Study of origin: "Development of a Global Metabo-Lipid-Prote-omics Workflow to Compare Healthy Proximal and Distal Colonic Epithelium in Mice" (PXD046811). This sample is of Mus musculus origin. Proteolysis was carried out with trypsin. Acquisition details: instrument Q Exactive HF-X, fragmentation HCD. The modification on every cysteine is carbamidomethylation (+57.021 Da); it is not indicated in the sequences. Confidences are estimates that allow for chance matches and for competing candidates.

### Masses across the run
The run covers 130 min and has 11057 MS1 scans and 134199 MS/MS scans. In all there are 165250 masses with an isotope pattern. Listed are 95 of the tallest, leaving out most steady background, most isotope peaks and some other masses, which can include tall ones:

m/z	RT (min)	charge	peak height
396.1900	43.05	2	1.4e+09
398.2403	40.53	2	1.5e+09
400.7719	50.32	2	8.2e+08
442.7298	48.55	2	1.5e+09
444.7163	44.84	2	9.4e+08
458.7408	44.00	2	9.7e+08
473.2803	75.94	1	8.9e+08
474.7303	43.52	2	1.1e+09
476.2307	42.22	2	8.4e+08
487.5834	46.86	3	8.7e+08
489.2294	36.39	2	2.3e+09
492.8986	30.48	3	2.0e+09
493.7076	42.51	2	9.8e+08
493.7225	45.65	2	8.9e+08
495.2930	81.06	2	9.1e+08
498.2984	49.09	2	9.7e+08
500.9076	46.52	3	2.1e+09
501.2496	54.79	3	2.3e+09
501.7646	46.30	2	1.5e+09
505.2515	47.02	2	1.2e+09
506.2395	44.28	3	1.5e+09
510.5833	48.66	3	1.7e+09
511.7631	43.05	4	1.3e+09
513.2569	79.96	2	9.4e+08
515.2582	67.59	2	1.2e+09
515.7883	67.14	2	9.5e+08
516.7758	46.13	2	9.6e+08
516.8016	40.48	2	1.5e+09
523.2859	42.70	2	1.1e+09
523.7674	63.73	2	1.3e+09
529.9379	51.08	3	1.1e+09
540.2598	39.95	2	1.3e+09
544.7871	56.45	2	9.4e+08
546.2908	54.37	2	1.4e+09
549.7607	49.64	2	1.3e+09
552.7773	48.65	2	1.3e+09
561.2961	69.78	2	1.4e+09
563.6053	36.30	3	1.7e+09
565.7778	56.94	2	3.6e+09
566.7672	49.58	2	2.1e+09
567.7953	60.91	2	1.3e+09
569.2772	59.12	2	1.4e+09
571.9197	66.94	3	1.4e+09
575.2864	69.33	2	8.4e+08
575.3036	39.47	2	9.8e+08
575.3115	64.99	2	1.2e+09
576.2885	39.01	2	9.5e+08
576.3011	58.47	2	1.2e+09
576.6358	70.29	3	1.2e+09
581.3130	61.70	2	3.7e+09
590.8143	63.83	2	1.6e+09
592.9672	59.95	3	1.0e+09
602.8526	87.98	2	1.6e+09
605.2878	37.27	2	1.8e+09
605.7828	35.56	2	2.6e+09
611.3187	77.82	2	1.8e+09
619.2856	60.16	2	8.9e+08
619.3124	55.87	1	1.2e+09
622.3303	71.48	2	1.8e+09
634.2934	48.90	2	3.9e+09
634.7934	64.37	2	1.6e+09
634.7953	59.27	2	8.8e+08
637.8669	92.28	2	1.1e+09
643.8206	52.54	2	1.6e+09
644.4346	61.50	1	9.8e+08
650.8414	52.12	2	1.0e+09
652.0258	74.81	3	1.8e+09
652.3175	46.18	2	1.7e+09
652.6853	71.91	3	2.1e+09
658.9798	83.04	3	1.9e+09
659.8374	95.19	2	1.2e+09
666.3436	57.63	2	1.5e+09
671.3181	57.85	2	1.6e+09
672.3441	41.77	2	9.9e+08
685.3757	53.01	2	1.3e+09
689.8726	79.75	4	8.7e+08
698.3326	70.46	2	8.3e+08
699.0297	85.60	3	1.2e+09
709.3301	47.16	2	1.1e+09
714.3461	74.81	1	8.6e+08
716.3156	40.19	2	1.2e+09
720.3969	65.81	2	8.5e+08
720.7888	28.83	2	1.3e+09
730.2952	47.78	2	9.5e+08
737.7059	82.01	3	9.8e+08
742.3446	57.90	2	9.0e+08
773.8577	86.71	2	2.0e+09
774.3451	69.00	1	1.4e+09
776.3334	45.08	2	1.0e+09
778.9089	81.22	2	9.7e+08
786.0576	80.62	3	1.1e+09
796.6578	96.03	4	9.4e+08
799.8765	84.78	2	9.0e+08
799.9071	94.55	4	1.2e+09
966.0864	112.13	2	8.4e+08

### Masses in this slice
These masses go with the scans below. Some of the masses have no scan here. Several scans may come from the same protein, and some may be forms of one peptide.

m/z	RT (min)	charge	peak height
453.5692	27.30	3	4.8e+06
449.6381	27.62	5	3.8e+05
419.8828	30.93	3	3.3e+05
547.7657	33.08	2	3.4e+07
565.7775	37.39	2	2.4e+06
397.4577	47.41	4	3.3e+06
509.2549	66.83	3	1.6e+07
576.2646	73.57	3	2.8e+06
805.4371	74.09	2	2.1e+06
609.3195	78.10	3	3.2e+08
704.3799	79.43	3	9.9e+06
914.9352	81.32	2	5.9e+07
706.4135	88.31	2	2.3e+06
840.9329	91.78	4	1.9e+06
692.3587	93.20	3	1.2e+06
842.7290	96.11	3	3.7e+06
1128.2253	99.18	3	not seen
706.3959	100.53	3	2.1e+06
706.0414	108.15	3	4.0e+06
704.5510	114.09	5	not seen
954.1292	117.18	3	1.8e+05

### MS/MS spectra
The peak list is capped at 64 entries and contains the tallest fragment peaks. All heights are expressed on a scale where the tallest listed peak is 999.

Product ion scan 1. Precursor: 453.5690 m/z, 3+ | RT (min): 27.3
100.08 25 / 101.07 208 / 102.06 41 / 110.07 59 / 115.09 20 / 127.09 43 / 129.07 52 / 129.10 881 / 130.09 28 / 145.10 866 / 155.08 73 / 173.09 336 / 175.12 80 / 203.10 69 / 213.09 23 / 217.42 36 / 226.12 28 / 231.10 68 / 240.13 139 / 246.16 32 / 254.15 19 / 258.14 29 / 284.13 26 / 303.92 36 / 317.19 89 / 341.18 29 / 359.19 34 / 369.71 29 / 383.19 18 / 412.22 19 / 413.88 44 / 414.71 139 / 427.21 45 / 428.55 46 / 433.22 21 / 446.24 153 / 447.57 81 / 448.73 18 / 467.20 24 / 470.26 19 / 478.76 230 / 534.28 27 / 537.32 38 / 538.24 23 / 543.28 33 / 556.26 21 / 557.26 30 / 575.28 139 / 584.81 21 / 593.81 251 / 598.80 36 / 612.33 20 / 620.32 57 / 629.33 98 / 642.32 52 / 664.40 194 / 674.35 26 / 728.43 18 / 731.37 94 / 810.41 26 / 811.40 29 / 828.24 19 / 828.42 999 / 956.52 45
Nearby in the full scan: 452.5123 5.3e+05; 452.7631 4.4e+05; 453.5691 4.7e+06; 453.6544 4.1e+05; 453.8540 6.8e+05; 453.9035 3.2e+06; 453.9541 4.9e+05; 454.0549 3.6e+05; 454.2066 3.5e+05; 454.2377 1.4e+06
Annotated peaks:
m/z 175.12: y1 +R
m/z 246.16: y2 +A
m/z 317.19: y3 +A
m/z 446.24: y4 +E
m/z 575.28: y5 +E
m/z 674.35: y6 +V
m/z 731.37: y7 +G
m/z 828.42: y8 +P
m/z 414.71: y8 2+
m/z 956.52: y9 +K
m/z 478.76: y9 2+
m/z 543.28: y10 2+ +E
m/z 593.81: y11 2+ +T
m/z 629.33: y12 2+ +A
m/z 173.09: b2 +TA
m/z 810.41: y8-H2O
m/z 811.40: y8-NH3
m/z 534.28: y10-H2O 2+
m/z 584.81: y11-H2O 2+
m/z 620.32: y12-H2O 2+
m/z 155.08: b2-H2O
m/z 145.10: a2
m/z 447.57: p-H2O 3+
m/z 203.10: int TE-CO
m/z 213.09: int TE-H2O
m/z 231.10: int TE
m/z 240.13: int EK-H2O
m/z 254.15: int PGV
m/z 258.14: int EK
m/z 341.18: int TEK-H2O
m/z 359.19: int TEK
m/z 383.19: int PGVE
m/z 412.22: int EKPG
m/z 102.06: immonium E
Proposed sequence: TATEKPGVEEAAR, probability 0.99
Protein: NADPH:adrenodoxin oxidoreductase, mitochondrial (Fdxr, Q61578)

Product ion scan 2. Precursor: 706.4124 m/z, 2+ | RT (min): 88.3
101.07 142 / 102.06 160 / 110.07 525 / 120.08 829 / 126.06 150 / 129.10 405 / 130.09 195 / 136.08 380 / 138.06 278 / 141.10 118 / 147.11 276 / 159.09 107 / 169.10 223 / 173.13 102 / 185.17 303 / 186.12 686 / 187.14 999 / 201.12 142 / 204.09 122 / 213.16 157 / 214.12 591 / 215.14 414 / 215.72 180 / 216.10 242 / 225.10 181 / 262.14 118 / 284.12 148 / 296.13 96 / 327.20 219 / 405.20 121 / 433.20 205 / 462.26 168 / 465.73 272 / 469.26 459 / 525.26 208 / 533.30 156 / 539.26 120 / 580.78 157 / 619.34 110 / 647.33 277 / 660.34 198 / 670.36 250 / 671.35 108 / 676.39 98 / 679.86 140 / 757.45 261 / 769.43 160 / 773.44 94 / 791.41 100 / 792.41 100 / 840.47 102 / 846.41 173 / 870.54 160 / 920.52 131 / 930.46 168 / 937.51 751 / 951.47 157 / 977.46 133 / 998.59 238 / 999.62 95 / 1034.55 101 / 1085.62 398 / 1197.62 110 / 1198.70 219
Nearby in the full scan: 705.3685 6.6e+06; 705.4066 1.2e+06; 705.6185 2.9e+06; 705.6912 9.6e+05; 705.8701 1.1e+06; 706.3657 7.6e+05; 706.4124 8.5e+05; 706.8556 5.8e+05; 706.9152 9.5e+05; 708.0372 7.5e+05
Annotated peaks:
m/z 147.11: y1 +K
m/z 757.45: y7
m/z 870.54: y8 +I
m/z 998.59: y10 +GA
m/z 1085.62: y11 +S
m/z 1198.70: y12 +L
m/z 214.12: b2 +NV
m/z 327.20: b3 +L
m/z 129.10: y1-H2O
m/z 130.09: y1-NH3
m/z 201.12: y2-NH3
m/z 525.26: b6-NH3
m/z 186.12: a2
m/z 102.06: immonium E
Proposed sequence: NVLSGAISPELIAK, probability 0.90
Protein: Transcription elongation factor A protein 3 (Tcea3, P23881)
Likely interfering peptide: SQYNFIADVVEK [z=2] - b2 216.10, y7 773.44, y8 920.52, y9 1034.55, y10 1197.62

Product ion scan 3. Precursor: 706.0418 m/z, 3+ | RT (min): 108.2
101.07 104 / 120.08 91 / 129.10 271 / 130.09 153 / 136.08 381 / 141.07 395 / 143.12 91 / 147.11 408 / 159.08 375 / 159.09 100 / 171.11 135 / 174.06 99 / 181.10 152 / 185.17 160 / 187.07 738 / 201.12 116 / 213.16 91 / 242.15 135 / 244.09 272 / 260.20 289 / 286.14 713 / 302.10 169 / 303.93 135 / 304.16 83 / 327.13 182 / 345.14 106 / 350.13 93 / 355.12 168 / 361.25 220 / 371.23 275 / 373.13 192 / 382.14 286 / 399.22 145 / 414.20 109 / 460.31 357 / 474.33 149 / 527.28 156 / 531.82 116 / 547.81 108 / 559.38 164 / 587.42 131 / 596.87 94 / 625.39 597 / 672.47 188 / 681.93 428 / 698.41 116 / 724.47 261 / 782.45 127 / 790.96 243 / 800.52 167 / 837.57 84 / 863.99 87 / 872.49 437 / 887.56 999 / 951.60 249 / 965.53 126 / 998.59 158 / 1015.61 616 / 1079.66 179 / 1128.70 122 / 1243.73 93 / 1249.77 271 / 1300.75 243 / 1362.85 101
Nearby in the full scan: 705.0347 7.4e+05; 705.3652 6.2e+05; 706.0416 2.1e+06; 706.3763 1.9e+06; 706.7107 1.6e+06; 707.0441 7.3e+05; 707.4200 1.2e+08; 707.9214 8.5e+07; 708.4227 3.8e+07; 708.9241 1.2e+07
Annotated peaks:
m/z 147.11: y1 +K
m/z 260.20: y2 +L
m/z 361.25: y3 +T
m/z 474.33: y4 +L
m/z 587.42: y5 +L
m/z 724.47: y6 +H
m/z 951.60: y8 +NL
m/z 1079.66: y9 +Q
m/z 596.87: y10 2+ +L
m/z 1249.77: y11 +G
m/z 625.39: y11 2+
m/z 1362.85: y12 +L
m/z 681.93: y12 2+
m/z 790.96: y13 2+ +W[Dioxidation]
m/z 872.49: y14 2+ +Y
m/z 965.53: y16 2+ +GE
m/z 187.07: b2 +AD
m/z 244.09: b3 +G
m/z 373.13: b4 +E
m/z 129.10: y1-H2O
m/z 130.09: y1-NH3
m/z 531.82: y9-NH3 2+
m/z 782.45: y13-NH3 2+
m/z 863.99: y14-NH3 2+
m/z 355.12: b4-H2O
m/z 159.08: a2
m/z 345.14: a4
m/z 143.12: int LG-CO
m/z 171.11: int LG
m/z 242.15: int LQ
m/z 302.10: int DGE
m/z 350.13: int GEY
m/z 382.14: int YW[Dioxidation]
m/z 101.07: immonium Q
m/z 136.08: immonium Y
m/z 159.09: immonium W
Proposed sequence: ADGEYW[Dioxidation]LGLQNLHLLTLK, probability 0.90
Protein: Microfibril-associated glycoprotein 4 (Mfap4, Q9D1H9)

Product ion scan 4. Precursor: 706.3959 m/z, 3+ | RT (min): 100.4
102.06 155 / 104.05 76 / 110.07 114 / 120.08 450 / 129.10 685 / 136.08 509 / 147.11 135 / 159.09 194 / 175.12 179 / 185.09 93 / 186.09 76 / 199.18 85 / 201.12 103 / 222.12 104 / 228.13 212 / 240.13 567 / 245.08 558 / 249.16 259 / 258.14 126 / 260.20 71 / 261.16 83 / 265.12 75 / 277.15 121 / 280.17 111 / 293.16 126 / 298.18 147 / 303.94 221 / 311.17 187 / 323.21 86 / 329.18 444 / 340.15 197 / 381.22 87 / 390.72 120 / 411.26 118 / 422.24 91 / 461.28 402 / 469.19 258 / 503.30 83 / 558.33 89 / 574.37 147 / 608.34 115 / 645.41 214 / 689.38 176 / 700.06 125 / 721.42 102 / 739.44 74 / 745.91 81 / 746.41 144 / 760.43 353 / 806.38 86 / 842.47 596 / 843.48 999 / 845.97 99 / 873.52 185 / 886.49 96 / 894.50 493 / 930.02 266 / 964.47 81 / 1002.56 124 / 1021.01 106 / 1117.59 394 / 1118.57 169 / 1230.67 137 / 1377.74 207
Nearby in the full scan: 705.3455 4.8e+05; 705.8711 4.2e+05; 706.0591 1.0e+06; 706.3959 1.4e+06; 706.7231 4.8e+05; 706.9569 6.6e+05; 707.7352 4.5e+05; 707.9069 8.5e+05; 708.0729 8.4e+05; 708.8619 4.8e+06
Annotated peaks:
m/z 175.12: y1 +R
m/z 461.28: y4 +GTK
m/z 574.37: y5 +I
m/z 645.41: y6 +A
m/z 323.21: y6 2+
m/z 760.43: y7 +D
m/z 873.52: y8 +L
m/z 1002.56: y9 +E
m/z 1117.59: y10 +D
m/z 1230.67: y11 +I
m/z 1377.74: y12 +F
m/z 689.38: y12 2+
m/z 745.91: y13 2+ +I
m/z 845.97: y15 2+ +SI
m/z 894.50: y16 2+ +P
m/z 930.02: y17 2+ +A
m/z 258.14: b2 +EK
m/z 329.18: b3 +A
m/z 739.44: b7
m/z 886.49: b8 +F
m/z 240.13: b2-H2O
m/z 311.17: b3-H2O
m/z 608.34: b6-H2O
m/z 721.42: b7-H2O
m/z 102.06: a1
m/z 700.06: p-H2O 3+
m/z 185.09: int PS
m/z 201.12: int SI
m/z 245.08: int DE
m/z 261.16: int IF
m/z 280.17: int PSI-H2O
m/z 298.18: int PSI
m/z 411.26: int PSII
m/z 558.33: int PSIIF
m/z 120.08: immonium F
m/z 746.41: y13 2+ 13C
Proposed sequence: EKAPSIIFIDELDAIGTKR isolated at M+1, probability 0.90

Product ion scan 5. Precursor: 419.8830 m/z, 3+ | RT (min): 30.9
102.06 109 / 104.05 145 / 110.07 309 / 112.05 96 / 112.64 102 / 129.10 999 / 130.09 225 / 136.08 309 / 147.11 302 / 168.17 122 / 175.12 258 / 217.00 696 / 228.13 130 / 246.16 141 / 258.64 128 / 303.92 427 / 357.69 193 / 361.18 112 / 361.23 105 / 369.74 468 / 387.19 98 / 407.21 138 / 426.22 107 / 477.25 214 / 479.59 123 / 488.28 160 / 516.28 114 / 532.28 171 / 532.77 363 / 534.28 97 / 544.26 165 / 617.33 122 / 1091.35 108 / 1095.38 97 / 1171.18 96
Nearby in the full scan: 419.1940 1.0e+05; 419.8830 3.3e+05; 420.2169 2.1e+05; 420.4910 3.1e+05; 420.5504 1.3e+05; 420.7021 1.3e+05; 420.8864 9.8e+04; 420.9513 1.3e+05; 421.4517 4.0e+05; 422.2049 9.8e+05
Annotated peaks:
m/z 175.12: y1 +R
m/z 246.16: y2 +A
m/z 488.28: y4 +LE
m/z 617.33: y5 +E
m/z 357.69: y6 2+ +P
m/z 426.22: y7 2+ +H
m/z 407.21: b3 +SYR
m/z 544.26: b4 +H
m/z 102.06: immonium E
m/z 110.07: immonium H
m/z 136.08: immonium Y
Proposed sequence: SYRHPELEAR, probability 0.99
Protein: non-specific serine/threonine protein kinase (Trp53rka, Q5U452)

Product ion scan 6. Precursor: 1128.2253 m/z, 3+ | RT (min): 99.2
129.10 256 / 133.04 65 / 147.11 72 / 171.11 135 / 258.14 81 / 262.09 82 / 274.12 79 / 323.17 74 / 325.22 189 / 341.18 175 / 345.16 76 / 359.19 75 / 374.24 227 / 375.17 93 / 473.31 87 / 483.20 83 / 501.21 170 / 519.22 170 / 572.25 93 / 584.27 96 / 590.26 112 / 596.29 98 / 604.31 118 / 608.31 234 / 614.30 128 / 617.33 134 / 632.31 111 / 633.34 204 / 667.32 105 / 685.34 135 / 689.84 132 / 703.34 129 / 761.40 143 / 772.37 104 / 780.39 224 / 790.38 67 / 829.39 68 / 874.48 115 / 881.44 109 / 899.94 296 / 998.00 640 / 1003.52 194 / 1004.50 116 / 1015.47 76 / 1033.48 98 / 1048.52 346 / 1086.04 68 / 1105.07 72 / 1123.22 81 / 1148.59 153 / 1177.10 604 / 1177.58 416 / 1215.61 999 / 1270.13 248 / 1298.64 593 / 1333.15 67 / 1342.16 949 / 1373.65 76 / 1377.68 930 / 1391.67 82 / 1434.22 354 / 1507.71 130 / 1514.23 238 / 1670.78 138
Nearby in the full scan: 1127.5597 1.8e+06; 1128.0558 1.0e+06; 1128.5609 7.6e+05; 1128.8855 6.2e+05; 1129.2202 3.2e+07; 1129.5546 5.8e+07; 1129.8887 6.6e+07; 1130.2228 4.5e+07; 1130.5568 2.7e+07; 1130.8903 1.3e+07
Annotated peaks:
m/z 147.11: y1 +K
m/z 374.24: y3 +NL
m/z 473.31: y4 +V
m/z 633.34: y5 +C
m/z 171.11: b2 +LG
m/z 258.14: b3 +S
m/z 359.19: b4 +T
m/z 519.22: b5 +C
m/z 632.31: b6 +L
m/z 703.34: b7 +A
m/z 790.38: b8 +S
m/z 1033.48: b10 +GW
m/z 1391.67: b14
m/z 129.10: y1-H2O
m/z 341.18: b4-H2O
m/z 501.21: b5-H2O
m/z 614.30: b6-H2O
m/z 685.34: b7-H2O
m/z 772.37: b8-H2O
m/z 829.39: b9-H2O
m/z 1015.47: b10-H2O
m/z 1373.65: b14-H2O
m/z 604.31: a6
m/z 133.04: immonium C(cam)
Proposed sequence: LGSTCLASGWGSITPTKFQFTDDLYCVNLK isolated at M+3, probability 0.90
Protein: Kallikrein 1-related peptidase b3 (Klk1b3, P00756)

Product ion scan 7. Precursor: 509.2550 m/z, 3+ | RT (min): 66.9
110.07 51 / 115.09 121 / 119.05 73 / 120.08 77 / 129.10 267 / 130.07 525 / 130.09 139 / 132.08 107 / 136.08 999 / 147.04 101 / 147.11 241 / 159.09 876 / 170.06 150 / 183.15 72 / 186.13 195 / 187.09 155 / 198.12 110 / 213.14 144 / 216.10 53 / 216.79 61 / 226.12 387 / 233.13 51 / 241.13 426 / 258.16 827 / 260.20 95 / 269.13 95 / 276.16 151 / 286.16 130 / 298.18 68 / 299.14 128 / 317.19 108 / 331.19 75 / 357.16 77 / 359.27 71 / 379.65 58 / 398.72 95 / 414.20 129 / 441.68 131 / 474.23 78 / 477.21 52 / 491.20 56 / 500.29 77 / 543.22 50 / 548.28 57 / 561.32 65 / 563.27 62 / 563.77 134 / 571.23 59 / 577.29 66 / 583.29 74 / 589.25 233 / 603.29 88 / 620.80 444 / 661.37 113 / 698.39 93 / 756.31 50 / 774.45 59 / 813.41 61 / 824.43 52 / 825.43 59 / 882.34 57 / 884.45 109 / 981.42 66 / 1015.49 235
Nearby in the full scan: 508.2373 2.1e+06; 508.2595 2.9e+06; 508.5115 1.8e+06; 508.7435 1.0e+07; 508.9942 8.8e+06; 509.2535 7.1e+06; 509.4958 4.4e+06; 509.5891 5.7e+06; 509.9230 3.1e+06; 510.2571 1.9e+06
Annotated peaks:
m/z 147.11: y1 +K
m/z 260.20: y2 +L
m/z 359.27: y3 +V
m/z 561.32: y5 +SD
m/z 698.39: y6 +H
m/z 813.41: y7 +D
m/z 884.45: y8 +A
m/z 1015.49: y9 +M
m/z 620.80: y11 2+ +PQ
m/z 414.20: y11 3+
m/z 286.16: b2 +WV
m/z 129.10: y1-H2O
m/z 130.09: y1-NH3
m/z 563.27: y10-H2O 2+
m/z 563.77: y10-NH3 2+
m/z 258.16: a2
m/z 357.16: int PQM
m/z 543.22: int PQMAD
m/z 110.07: immonium H
m/z 159.09: immonium W
Proposed sequence: WVPQMADHSDVLK, probability 0.99
Protein: Hydroxymethylglutaryl-CoA lyase, mitochondrial (Hmgcl, P38060)

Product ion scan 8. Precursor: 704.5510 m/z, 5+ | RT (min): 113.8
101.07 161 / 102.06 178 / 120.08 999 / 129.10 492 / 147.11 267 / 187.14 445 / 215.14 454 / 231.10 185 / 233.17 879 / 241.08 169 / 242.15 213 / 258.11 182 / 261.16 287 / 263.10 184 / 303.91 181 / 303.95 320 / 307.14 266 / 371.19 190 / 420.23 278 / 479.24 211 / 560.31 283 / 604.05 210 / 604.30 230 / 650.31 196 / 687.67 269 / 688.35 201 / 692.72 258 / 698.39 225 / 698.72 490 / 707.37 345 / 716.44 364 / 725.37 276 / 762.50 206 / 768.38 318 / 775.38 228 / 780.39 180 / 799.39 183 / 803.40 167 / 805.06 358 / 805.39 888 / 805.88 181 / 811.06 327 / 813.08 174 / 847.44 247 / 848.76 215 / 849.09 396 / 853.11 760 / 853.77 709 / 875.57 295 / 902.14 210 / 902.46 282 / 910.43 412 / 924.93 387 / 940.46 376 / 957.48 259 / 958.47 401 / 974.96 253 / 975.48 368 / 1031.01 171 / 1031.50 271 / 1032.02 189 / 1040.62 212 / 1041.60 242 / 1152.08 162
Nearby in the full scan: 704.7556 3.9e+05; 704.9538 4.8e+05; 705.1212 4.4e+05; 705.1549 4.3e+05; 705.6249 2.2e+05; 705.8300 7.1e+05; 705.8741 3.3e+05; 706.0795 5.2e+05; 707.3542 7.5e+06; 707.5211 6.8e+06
Annotated peaks:
m/z 147.11: y1 +K
m/z 307.14: y2 +C
m/z 420.23: y3 +I
m/z 805.88: y14 2+
m/z 924.93: y16 2+ +TH
m/z 1031.01: y18 2+ +LV
m/z 687.67: y18 3+
m/z 725.37: y19 3+ +I
m/z 1152.08: y20 2+ +E
m/z 768.38: y20 3+
m/z 811.06: y21 3+ +Q
m/z 848.76: y22 3+ +I
m/z 803.40: b7
m/z 975.48: b9 +TA
m/z 129.10: y1-H2O
m/z 957.48: b9-H2O
m/z 101.07: a1
m/z 371.19: int IQE
m/z 102.06: immonium E
m/z 120.08: immonium F
m/z 849.09: y22 3+ 13C
m/z 1031.50: y18 2+ 13C
Proposed sequence: QALVEFDTAIQEILVTHWHSDHSGGIVDICK, probability 0.90
Protein: Endoribonuclease LACTB2 (Lactb2, Q99KR3)

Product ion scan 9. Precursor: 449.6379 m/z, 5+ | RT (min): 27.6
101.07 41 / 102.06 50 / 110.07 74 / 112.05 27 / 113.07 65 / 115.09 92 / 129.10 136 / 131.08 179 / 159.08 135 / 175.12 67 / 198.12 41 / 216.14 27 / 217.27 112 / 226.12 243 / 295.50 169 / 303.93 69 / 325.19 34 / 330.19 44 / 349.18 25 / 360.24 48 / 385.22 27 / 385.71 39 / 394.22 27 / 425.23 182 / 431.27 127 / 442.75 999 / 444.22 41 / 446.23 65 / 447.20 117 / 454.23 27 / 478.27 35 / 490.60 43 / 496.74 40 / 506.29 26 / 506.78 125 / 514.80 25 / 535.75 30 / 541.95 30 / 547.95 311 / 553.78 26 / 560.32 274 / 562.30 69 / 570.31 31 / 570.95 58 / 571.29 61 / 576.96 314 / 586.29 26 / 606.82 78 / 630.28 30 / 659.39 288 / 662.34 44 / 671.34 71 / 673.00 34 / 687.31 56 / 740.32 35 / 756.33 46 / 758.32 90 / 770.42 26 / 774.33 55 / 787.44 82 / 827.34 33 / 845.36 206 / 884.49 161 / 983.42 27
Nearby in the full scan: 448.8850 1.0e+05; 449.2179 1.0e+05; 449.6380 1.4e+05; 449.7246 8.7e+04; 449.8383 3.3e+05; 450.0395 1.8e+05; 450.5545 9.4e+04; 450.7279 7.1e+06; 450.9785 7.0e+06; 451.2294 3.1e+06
Annotated peaks:
m/z 175.12: y1 +R
m/z 756.33: y7
m/z 447.20: y8 2+ +H
m/z 496.74: y9 2+ +V
m/z 444.22: y12 3+ +PQI
m/z 673.00: y19 3+
m/z 506.29: b10 2+
m/z 570.31: b11 2+ +Q
m/z 446.23: p-NH3 5+
m/z 101.07: immonium Q
m/z 110.07: immonium H
Proposed sequence: KVTSRPSSAPQIVHGNDHASR, probability 0.90
Protein: Guanine nucleotide-binding protein-like 3-like protein (Gnl3l, Q6PGG6)

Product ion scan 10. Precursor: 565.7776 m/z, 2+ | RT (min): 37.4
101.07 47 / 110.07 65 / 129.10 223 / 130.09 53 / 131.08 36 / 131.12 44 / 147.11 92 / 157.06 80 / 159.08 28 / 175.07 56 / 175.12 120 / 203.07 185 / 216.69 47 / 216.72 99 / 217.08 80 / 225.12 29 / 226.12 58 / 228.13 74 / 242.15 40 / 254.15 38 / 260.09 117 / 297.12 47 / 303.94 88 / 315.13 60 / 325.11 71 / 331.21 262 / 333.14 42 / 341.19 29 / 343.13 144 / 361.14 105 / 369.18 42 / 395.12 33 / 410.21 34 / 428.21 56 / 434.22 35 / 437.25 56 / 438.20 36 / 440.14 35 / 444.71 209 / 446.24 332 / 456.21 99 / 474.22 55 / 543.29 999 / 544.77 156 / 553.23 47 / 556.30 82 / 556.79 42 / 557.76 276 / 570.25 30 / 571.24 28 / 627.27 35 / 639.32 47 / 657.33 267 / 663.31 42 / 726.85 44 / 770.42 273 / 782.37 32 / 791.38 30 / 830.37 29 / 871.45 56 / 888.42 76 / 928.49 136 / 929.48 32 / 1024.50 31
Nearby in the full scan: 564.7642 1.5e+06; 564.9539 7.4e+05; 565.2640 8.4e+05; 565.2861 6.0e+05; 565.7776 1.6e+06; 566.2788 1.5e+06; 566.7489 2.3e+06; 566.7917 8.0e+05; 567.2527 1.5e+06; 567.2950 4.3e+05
Annotated peaks:
m/z 175.12: y1 +R
m/z 331.21: y3 +GV
m/z 446.24: y4 +N[Deamidated]
m/z 543.29: y5 +P
m/z 657.33: y6 +N
m/z 770.42: y7 +L
m/z 928.49: y9 +GT
m/z 203.07: b2 +SD
m/z 260.09: b3 +G
m/z 361.14: b4 +T
m/z 474.22: b5 +L
m/z 343.13: b4-H2O
m/z 456.21: b5-H2O
m/z 570.25: b6-H2O
m/z 175.07: a2
m/z 333.14: a4
m/z 131.08: int GT-CO
m/z 159.08: int GT
m/z 228.13: int LN
m/z 369.18: int PN[Deamidated]GV
Proposed sequence: SDGTLNPN[Deamidated]GVR, probability 0.99
Protein: Acetoacetyl-CoA synthetase (Aacs, Q9D2R0)

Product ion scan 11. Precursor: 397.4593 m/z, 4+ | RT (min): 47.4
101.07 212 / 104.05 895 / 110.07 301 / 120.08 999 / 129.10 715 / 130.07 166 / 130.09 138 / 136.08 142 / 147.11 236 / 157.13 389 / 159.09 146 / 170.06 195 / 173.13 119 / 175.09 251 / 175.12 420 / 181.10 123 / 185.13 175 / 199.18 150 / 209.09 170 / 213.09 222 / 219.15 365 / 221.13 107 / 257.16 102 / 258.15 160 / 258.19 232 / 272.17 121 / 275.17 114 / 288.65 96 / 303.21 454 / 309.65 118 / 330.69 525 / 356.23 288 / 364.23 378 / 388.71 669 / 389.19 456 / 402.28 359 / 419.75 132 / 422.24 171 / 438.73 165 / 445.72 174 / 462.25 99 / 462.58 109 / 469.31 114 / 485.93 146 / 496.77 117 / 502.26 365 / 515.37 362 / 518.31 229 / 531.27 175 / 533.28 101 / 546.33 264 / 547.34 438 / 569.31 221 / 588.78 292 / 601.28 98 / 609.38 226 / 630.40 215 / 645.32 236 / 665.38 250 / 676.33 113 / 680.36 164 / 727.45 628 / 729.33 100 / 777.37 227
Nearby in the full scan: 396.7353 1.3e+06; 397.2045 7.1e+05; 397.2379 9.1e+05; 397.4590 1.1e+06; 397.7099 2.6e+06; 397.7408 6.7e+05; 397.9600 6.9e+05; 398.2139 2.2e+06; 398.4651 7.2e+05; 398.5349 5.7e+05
Annotated peaks:
m/z 175.12: y1 +R
m/z 303.21: y2 +K
m/z 402.28: y3 +V
m/z 515.37: y4 +L
m/z 258.19: y4 2+
m/z 630.40: y5 +D
m/z 727.45: y6 +P
m/z 364.23: y6 2+
m/z 462.25: y12 3+
m/z 485.93: y13 3+ +A
m/z 419.75: y7-NH3 2+
m/z 175.09: a2
m/z 101.07: immonium Q
m/z 104.05: immonium M
m/z 110.07: immonium H
m/z 120.08: immonium F
Proposed sequence: MASGHTFQPDLVKR, probability 0.99
Protein: Acetoacetyl-CoA synthetase (Aacs, Q9D2R0)

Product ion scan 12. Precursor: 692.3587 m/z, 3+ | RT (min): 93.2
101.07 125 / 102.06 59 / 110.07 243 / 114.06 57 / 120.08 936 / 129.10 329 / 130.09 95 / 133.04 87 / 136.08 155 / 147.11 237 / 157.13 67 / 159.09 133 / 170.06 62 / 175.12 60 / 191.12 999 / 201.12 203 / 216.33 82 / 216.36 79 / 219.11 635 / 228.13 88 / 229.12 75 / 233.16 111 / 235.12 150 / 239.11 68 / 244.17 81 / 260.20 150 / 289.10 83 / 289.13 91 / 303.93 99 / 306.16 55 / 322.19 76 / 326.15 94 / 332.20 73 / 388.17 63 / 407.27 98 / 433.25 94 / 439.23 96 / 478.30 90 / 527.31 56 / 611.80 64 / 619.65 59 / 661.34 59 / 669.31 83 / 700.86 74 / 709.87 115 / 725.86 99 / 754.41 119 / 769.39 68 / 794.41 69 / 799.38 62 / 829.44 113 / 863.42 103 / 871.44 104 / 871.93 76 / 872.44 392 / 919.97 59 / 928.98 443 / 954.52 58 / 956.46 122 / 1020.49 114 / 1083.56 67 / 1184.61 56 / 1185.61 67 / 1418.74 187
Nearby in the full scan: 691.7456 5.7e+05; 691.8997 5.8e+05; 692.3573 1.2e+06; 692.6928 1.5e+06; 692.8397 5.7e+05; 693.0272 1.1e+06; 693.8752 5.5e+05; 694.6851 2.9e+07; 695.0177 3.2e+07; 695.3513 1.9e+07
Annotated peaks:
m/z 147.11: y1 +K
m/z 260.20: y2 +L
m/z 407.27: y3 +F
m/z 478.30: y4 +A
m/z 754.41: y6 +FE
m/z 954.52: y8 +TV
m/z 1083.56: y9 +E
m/z 1184.61: y10 +T
m/z 1418.74: y12 +PH
m/z 709.87: y12 2+
m/z 872.44: y15 2+ +STH
m/z 928.98: y16 2+ +L
m/z 619.65: y16 3+
m/z 219.11: b2 +AF
m/z 332.20: b3 +L
m/z 611.80: b11 2+
m/z 661.34: b12 2+ +V
m/z 799.38: b14 2+ +FE
m/z 129.10: y1-H2O
m/z 130.09: y1-NH3
m/z 700.86: y12-H2O 2+
m/z 769.39: y13-H2O 2+
m/z 863.42: y15-H2O 2+
m/z 919.97: y16-H2O 2+
m/z 725.86: b13-H2O 2+
m/z 191.12: a2
m/z 201.12: int LS
m/z 235.12: int HP
m/z 239.11: int TH
m/z 326.15: int STH
m/z 439.23: int LSTH
m/z 102.06: immonium E
m/z 110.07: immonium H
m/z 120.08: immonium F
m/z 1185.61: y10 13C
Proposed sequence: AFLSTHPHTETVFEAFLK, probability 0.99
Protein: non-specific serine/threonine protein kinase (Trp53rka, Q5U452)

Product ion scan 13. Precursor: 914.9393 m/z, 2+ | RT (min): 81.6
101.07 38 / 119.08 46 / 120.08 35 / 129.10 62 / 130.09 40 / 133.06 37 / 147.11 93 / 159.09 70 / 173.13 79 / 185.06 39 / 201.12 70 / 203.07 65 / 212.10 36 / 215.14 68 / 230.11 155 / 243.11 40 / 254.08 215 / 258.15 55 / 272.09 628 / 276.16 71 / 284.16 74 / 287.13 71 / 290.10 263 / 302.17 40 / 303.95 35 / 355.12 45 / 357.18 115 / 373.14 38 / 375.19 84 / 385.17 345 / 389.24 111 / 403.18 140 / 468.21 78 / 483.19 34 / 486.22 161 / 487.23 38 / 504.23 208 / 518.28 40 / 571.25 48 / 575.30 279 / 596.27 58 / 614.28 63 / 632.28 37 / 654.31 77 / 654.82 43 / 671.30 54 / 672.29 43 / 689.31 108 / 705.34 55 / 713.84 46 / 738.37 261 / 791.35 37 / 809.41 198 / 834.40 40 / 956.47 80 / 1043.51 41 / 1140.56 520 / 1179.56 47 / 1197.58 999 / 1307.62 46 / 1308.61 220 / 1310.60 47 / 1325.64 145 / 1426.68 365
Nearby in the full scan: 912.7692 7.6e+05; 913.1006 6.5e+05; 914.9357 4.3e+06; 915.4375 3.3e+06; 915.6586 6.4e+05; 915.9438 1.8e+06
Annotated peaks:
m/z 147.11: y1 +K
m/z 276.16: y2 +E
m/z 389.24: y3 +L
m/z 518.28: y4 +E
m/z 575.30: y5 +G
m/z 738.37: y6 +Y
m/z 809.41: y7 +A
m/z 956.47: y8 +F
m/z 1043.51: y9 +S
m/z 1140.56: y10 +P
m/z 1197.58: y11 +G
m/z 1325.64: y12 +Q
m/z 1426.68: y13 +T
m/z 713.84: y13 2+
m/z 203.07: b2 +DS
m/z 290.10: b3 +S
m/z 403.18: b4 +I
m/z 504.23: b5 +T
m/z 632.28: b6 +Q
m/z 689.31: b7 +G
m/z 129.10: y1-H2O
m/z 130.09: y1-NH3
m/z 258.15: y2-H2O
m/z 1179.56: y11-H2O
m/z 1307.62: y12-H2O
m/z 1308.61: y12-NH3
m/z 705.34: y13-NH3 2+
m/z 185.06: b2-H2O
m/z 272.09: b3-H2O
m/z 385.17: b4-H2O
m/z 486.22: b5-H2O
m/z 614.28: b6-H2O
m/z 671.30: b7-H2O
m/z 375.19: a4
m/z 173.13: int SI-CO
m/z 201.12: int SI
m/z 212.10: int TQ-H2O
m/z 215.14: int IT
m/z 230.11: int TQ
m/z 284.16: int SIT-H2O
m/z 287.13: int TQG
m/z 302.17: int SIT
m/z 101.07: immonium Q
m/z 120.08: immonium F
Proposed sequence: DSSITQGPSFAYGELEK, probability 0.99
Protein: Myosin-11 (Myh11, A0A338P6K2)

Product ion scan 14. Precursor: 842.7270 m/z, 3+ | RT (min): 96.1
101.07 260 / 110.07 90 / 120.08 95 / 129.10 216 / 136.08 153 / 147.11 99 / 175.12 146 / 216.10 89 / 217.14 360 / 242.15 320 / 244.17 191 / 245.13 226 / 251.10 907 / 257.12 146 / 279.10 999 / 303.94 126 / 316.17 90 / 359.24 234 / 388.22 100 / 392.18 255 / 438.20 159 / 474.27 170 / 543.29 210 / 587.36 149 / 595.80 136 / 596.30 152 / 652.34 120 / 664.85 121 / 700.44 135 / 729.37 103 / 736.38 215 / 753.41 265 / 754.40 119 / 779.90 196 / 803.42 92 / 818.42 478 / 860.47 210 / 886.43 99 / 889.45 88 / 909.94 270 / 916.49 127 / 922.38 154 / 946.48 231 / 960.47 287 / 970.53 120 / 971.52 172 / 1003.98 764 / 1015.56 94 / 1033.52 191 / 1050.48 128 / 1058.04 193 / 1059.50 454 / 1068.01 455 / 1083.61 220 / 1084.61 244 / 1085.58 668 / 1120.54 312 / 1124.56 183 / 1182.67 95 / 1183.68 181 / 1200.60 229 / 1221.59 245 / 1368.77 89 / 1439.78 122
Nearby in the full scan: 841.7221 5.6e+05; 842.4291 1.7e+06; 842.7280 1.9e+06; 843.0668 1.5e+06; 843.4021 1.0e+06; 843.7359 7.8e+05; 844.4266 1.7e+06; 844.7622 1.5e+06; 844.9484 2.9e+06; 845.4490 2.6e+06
Annotated peaks:
m/z 175.12: y1 +R
m/z 359.24: y3 +LA
m/z 474.27: y4 +D
m/z 700.44: y6 +LL
m/z 860.47: y7 +C
m/z 1085.58: y9 +PQ
m/z 543.29: y9 2+
m/z 1200.60: y10 +D
m/z 664.85: y11 2+ +K
m/z 729.37: y12 2+ +E
m/z 779.90: y13 2+ +T
m/z 909.94: y15 2+ +ME
m/z 960.47: y16 2+ +T
m/z 1003.98: y17 2+ +S
m/z 1068.01: y18 2+ +Q
m/z 1124.56: y19 2+ +I
m/z 279.10: b2 +DY
m/z 392.18: b3 +I
m/z 970.53: y8-H2O
m/z 1059.50: y18-NH3 2+
m/z 251.10: a2
m/z 216.10: int QS
m/z 101.07: immonium Q
m/z 136.08: immonium Y
Proposed sequence: DYIQSTMETEKDPQCLLDLAR, probability 0.90
Protein: non-specific serine/threonine protein kinase (Trp53rka, Q5U452)
Likely interfering peptide: QLLHNFPPDQLTSSGAPFWSGPK [z=3] - y1 147.11, b2 242.15, y2 244.17, y4 388.22, b6 753.41, y7 818.42, y9 946.48, y10 1033.52, y11 1120.54, y12 1221.59

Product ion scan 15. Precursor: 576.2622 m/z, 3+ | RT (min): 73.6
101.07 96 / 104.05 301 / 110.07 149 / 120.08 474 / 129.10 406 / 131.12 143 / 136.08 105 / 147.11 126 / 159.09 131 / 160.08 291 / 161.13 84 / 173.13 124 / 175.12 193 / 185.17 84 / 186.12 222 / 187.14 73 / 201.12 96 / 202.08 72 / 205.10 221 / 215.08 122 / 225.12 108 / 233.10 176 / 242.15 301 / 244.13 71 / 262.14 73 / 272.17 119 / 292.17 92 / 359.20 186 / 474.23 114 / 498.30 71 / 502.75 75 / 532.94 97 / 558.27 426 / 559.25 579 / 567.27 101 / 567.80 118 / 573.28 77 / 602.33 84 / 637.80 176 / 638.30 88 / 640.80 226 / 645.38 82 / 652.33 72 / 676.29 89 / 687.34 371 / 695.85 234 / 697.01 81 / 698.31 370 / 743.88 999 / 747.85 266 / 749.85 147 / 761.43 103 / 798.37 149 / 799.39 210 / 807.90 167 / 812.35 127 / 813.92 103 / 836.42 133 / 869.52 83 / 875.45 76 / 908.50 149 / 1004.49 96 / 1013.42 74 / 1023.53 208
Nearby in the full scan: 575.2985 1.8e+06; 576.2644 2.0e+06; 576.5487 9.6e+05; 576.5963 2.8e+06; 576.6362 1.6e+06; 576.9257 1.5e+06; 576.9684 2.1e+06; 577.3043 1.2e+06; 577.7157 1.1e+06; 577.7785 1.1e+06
Annotated peaks:
m/z 175.12: y1 +R
m/z 272.17: y2 +P
m/z 359.20: y3 +S
m/z 474.23: y4 +D
m/z 602.33: y5 +K
m/z 1004.49: y8 +ECL
m/z 502.75: y8 2+
m/z 567.27: y9 2+ +E
m/z 640.80: y10 2+ +F
m/z 698.31: y11 2+ +D
m/z 747.85: y12 2+ +V
m/z 798.37: y13 2+ +T
m/z 233.10: b2 +MT
m/z 558.27: y9-H2O 2+
m/z 215.08: b2-H2O
m/z 205.10: a2
m/z 104.05: immonium M
m/z 120.08: immonium F
Proposed sequence: MTVDFEECLKDSPR, probability 0.99
Protein: Arf-GAP with coiled-coil, ANK repeat and PH domain-containing protein 2 (Acap2, Q6ZQK5)

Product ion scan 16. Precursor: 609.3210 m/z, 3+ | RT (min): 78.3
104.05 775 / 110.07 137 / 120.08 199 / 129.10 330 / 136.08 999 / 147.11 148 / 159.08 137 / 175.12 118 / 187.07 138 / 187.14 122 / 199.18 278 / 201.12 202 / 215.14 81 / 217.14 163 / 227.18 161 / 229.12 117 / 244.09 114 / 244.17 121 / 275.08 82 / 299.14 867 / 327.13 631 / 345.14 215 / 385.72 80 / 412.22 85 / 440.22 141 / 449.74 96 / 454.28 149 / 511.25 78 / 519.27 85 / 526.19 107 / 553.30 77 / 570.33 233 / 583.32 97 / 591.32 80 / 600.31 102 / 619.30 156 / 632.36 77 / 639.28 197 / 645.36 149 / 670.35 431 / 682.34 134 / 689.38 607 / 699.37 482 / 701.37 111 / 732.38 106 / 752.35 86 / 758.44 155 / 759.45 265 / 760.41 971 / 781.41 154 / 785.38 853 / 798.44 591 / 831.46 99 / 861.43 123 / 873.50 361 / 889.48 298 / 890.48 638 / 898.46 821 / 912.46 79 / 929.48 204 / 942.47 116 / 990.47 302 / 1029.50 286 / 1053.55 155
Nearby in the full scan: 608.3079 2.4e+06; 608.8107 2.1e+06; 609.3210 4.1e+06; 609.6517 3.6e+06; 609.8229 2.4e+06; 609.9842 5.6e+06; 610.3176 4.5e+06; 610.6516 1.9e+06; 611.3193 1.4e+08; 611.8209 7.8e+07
Annotated peaks:
m/z 147.11: y1 +K
m/z 454.28: y4 +GHI
m/z 583.32: y5 +E
m/z 670.35: y6 +S
m/z 229.12: b2 +DL
m/z 699.37: b6
m/z 798.44: b7 +V
m/z 929.48: b8 +M
m/z 129.10: y1-H2O
m/z 682.34: b6-NH3
m/z 781.41: b7-NH3
m/z 201.12: a2
m/z 104.05: immonium M
m/z 110.07: immonium H
Proposed sequence: DLKLNN[Deamidated]VMLNSEGHIK, probability 0.40; else DLKLN[Deamidated]NVMLNSEGHIK, probability 0.30; else DLKLNNVMLN[Deamidated]SEGHIK, probability 0.25
Protein: Protein kinase C alpha type (Prkca, P20444)

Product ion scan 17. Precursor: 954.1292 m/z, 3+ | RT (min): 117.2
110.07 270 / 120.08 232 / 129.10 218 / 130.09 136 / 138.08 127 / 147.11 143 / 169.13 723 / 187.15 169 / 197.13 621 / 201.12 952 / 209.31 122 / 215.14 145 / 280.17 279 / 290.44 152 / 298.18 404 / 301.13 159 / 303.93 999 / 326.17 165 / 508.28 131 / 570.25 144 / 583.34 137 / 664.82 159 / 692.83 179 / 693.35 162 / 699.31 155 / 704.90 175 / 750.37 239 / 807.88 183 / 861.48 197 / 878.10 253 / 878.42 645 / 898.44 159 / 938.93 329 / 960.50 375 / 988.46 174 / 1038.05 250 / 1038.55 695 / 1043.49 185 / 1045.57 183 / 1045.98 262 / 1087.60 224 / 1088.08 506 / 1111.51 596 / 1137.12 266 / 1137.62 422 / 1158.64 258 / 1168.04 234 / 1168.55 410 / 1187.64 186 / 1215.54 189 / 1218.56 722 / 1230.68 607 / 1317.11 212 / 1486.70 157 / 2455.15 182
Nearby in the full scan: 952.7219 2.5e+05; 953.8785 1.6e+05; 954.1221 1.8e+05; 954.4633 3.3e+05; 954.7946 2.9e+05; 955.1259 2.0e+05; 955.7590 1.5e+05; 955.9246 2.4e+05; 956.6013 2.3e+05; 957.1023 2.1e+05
Annotated peaks:
m/z 147.11: y1 +K
m/z 570.25: y4 +EMY
m/z 699.31: y5 +E
m/z 898.44: y7 +AK
m/z 1215.54: y10 +STE
m/z 664.82: y11 2+ +L
m/z 1486.70: y13 +SA
m/z 807.88: y14 2+ +Q
m/z 938.93: y16 2+ +FD
m/z 988.46: y17 2+ +V
m/z 1045.98: y18 2+ +D
m/z 1111.51: y19 2+ +M
m/z 1168.04: y20 2+ +I
m/z 1218.56: y21 2+ +T
m/z 326.17: b3 +DIP
m/z 129.10: y1-H2O
m/z 130.09: y1-NH3
m/z 508.28: b5-H2O
m/z 201.12: a2
m/z 298.18: a3
m/z 120.08: immonium F
Proposed sequence: DIPVTIMDVFDQSALSTEAKEEMYK, probability 0.99
Protein: Maspardin (Spg21, Q9CQC8)

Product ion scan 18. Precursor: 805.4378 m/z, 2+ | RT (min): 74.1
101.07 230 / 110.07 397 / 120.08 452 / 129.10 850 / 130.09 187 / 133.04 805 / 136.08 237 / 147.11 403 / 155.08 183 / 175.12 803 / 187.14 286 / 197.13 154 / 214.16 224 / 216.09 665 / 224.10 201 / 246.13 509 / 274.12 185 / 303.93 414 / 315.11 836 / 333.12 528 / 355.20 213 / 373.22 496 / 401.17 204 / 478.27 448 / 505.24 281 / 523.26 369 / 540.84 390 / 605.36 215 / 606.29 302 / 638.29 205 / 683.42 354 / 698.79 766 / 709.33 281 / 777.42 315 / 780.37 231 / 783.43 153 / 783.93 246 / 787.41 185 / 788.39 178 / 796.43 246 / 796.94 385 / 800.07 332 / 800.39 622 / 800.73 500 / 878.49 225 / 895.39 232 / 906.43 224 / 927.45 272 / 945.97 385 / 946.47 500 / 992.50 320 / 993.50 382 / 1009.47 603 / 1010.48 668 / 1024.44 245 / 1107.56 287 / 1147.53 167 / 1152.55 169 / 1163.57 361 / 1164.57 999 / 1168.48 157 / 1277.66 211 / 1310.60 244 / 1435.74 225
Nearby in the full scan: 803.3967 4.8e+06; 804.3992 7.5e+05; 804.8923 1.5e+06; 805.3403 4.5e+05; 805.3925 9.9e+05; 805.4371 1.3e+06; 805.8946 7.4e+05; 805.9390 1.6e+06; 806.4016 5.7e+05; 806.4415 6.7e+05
Annotated peaks:
m/z 175.12: y1 +R
m/z 683.42: y6
m/z 540.84: y10 2+
m/z 605.36: y11 2+ +E
m/z 401.17: b3 +[Acetyl]-TQE
m/z 927.45: b8
m/z 1152.55: b10 +PQ
m/z 1435.74: b13 +VLA
m/z 796.43: p-H2O 2+
m/z 101.07: immonium Q
Proposed sequence: [Acetyl]-TQEEAGRLPQVLAR, probability 0.90
Protein: Methyltransferase like 27 (Mettl27, Q8BGM4)

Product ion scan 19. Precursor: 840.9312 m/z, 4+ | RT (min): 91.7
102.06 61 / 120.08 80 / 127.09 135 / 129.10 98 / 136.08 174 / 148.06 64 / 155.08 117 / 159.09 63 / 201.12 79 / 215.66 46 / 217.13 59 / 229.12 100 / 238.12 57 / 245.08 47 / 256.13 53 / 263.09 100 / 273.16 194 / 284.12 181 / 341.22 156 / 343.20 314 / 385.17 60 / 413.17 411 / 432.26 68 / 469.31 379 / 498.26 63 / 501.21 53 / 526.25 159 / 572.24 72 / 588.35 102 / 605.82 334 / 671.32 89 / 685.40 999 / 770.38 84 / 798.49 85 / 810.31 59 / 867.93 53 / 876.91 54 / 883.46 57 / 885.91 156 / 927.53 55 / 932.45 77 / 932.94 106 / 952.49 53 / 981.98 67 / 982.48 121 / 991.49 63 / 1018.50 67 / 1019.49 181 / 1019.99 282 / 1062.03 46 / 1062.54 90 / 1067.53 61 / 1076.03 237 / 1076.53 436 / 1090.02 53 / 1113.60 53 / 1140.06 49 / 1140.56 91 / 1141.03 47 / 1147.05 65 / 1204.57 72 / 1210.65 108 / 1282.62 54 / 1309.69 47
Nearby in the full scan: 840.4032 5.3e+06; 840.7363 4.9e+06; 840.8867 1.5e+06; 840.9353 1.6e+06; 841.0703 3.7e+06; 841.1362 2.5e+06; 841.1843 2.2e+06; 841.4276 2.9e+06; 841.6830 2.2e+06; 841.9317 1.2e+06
Annotated peaks:
m/z 432.26: y4
m/z 588.35: y6 +GV
m/z 685.40: y7 +P
m/z 343.20: y7 2+
m/z 798.49: y8 +L
m/z 927.53: y9 +E
m/z 1113.60: y11 +GE
m/z 1210.65: y12 +P
m/z 605.82: y12 2+
m/z 501.21: b4
m/z 572.24: b5 +A
m/z 671.32: b6 +V
m/z 770.38: b7 +V
m/z 883.46: b8 +L
m/z 885.91: b16 2+
m/z 1019.49: b19 2+ +PLG
m/z 1076.03: b20 2+ +I
m/z 952.49: b9-H2O
m/z 876.91: b16-H2O 2+
m/z 981.98: b18-H2O 2+
m/z 102.06: a1
m/z 127.09: int PG-CO
m/z 155.08: int PG
m/z 201.12: int LS
m/z 245.08: int ED
m/z 284.12: int PGE
m/z 413.17: int PGEE
m/z 526.25: int PGEEL
m/z 136.08: immonium Y
m/z 982.48: b18-H2O 2+ 13C
m/z 1019.99: b19 2+ 13C
m/z 1076.53: b20 2+ 13C
Proposed sequence: EAYHAVVLSYGAEDHQPLGIPGEELPGVVSAR, probability 0.90
Protein: NADPH:adrenodoxin oxidoreductase, mitochondrial (Fdxr, Q61578)

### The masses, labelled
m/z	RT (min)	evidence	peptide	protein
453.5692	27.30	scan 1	TATEKPGVEEAAR	Fdxr
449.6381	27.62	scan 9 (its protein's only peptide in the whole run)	KVTSRPSSAPQIVHGNDHASR	Gnl3l (rests on one peptide)
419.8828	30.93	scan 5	SYRHPELEAR	Trp53rka
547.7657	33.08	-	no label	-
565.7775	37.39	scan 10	SDGTLNPN[Deamidated]GVR	Aacs
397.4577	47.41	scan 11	MASGHTFQPDLVKR	Aacs
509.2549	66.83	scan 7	WVPQMADHSDVLK	Hmgcl
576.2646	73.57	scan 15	MTVDFEECLKDSPR	Acap2
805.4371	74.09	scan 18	[Acetyl]-TQEEAGRLPQVLAR	Mettl27
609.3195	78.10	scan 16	DLKLNN[Deamidated]VMLNSEGHIK (site uncertain)	Prkca
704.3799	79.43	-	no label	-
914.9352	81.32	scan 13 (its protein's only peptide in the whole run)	DSSITQGPSFAYGELEK	Myh11 (rests on one peptide)
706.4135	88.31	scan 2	NVLSGAISPELIAK	Tcea3
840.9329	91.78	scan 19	EAYHAVVLSYGAEDHQPLGIPGEELPGVVSAR	Fdxr
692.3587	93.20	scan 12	AFLSTHPHTETVFEAFLK	Trp53rka
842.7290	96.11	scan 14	DYIQSTMETEKDPQCLLDLAR	Trp53rka
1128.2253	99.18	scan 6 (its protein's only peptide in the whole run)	LGSTCLASGWGSITPTKFQFTDDLYCVNLK isolated at M+3	Klk1b3 (rests on one peptide)
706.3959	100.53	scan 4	EKAPSIIFIDELDAIGTKR isolated at M+1	-
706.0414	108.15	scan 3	ADGEYW[Dioxidation]LGLQNLHLLTLK	Mfap4
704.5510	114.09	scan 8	QALVEFDTAIQEILVTHWHSDHSGGIVDICK	Lactb2
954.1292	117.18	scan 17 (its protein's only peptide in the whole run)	DIPVTIMDVFDQSALSTEAKEEMYK	Spg21 (rests on one peptide)

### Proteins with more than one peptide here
- Scans 1 and 19: 2 peptides of NADPH:adrenodoxin oxidoreductase, mitochondrial (Fdxr, Q61578). These scans cover residues 127-158 and 286-298 of its 494 residues.
- Scans 5, 12 and 14: 3 peptides of non-specific serine/threonine protein kinase (Trp53rka, Q5U452). These scans cover residues 57-66, 115-135 and 197-214 of its 244 residues.
- Scans 10 and 11: 2 peptides of Acetoacetyl-CoA synthetase (Aacs, Q9D2R0). These scans cover residues 540-550 and 589-602 of its 672 residues.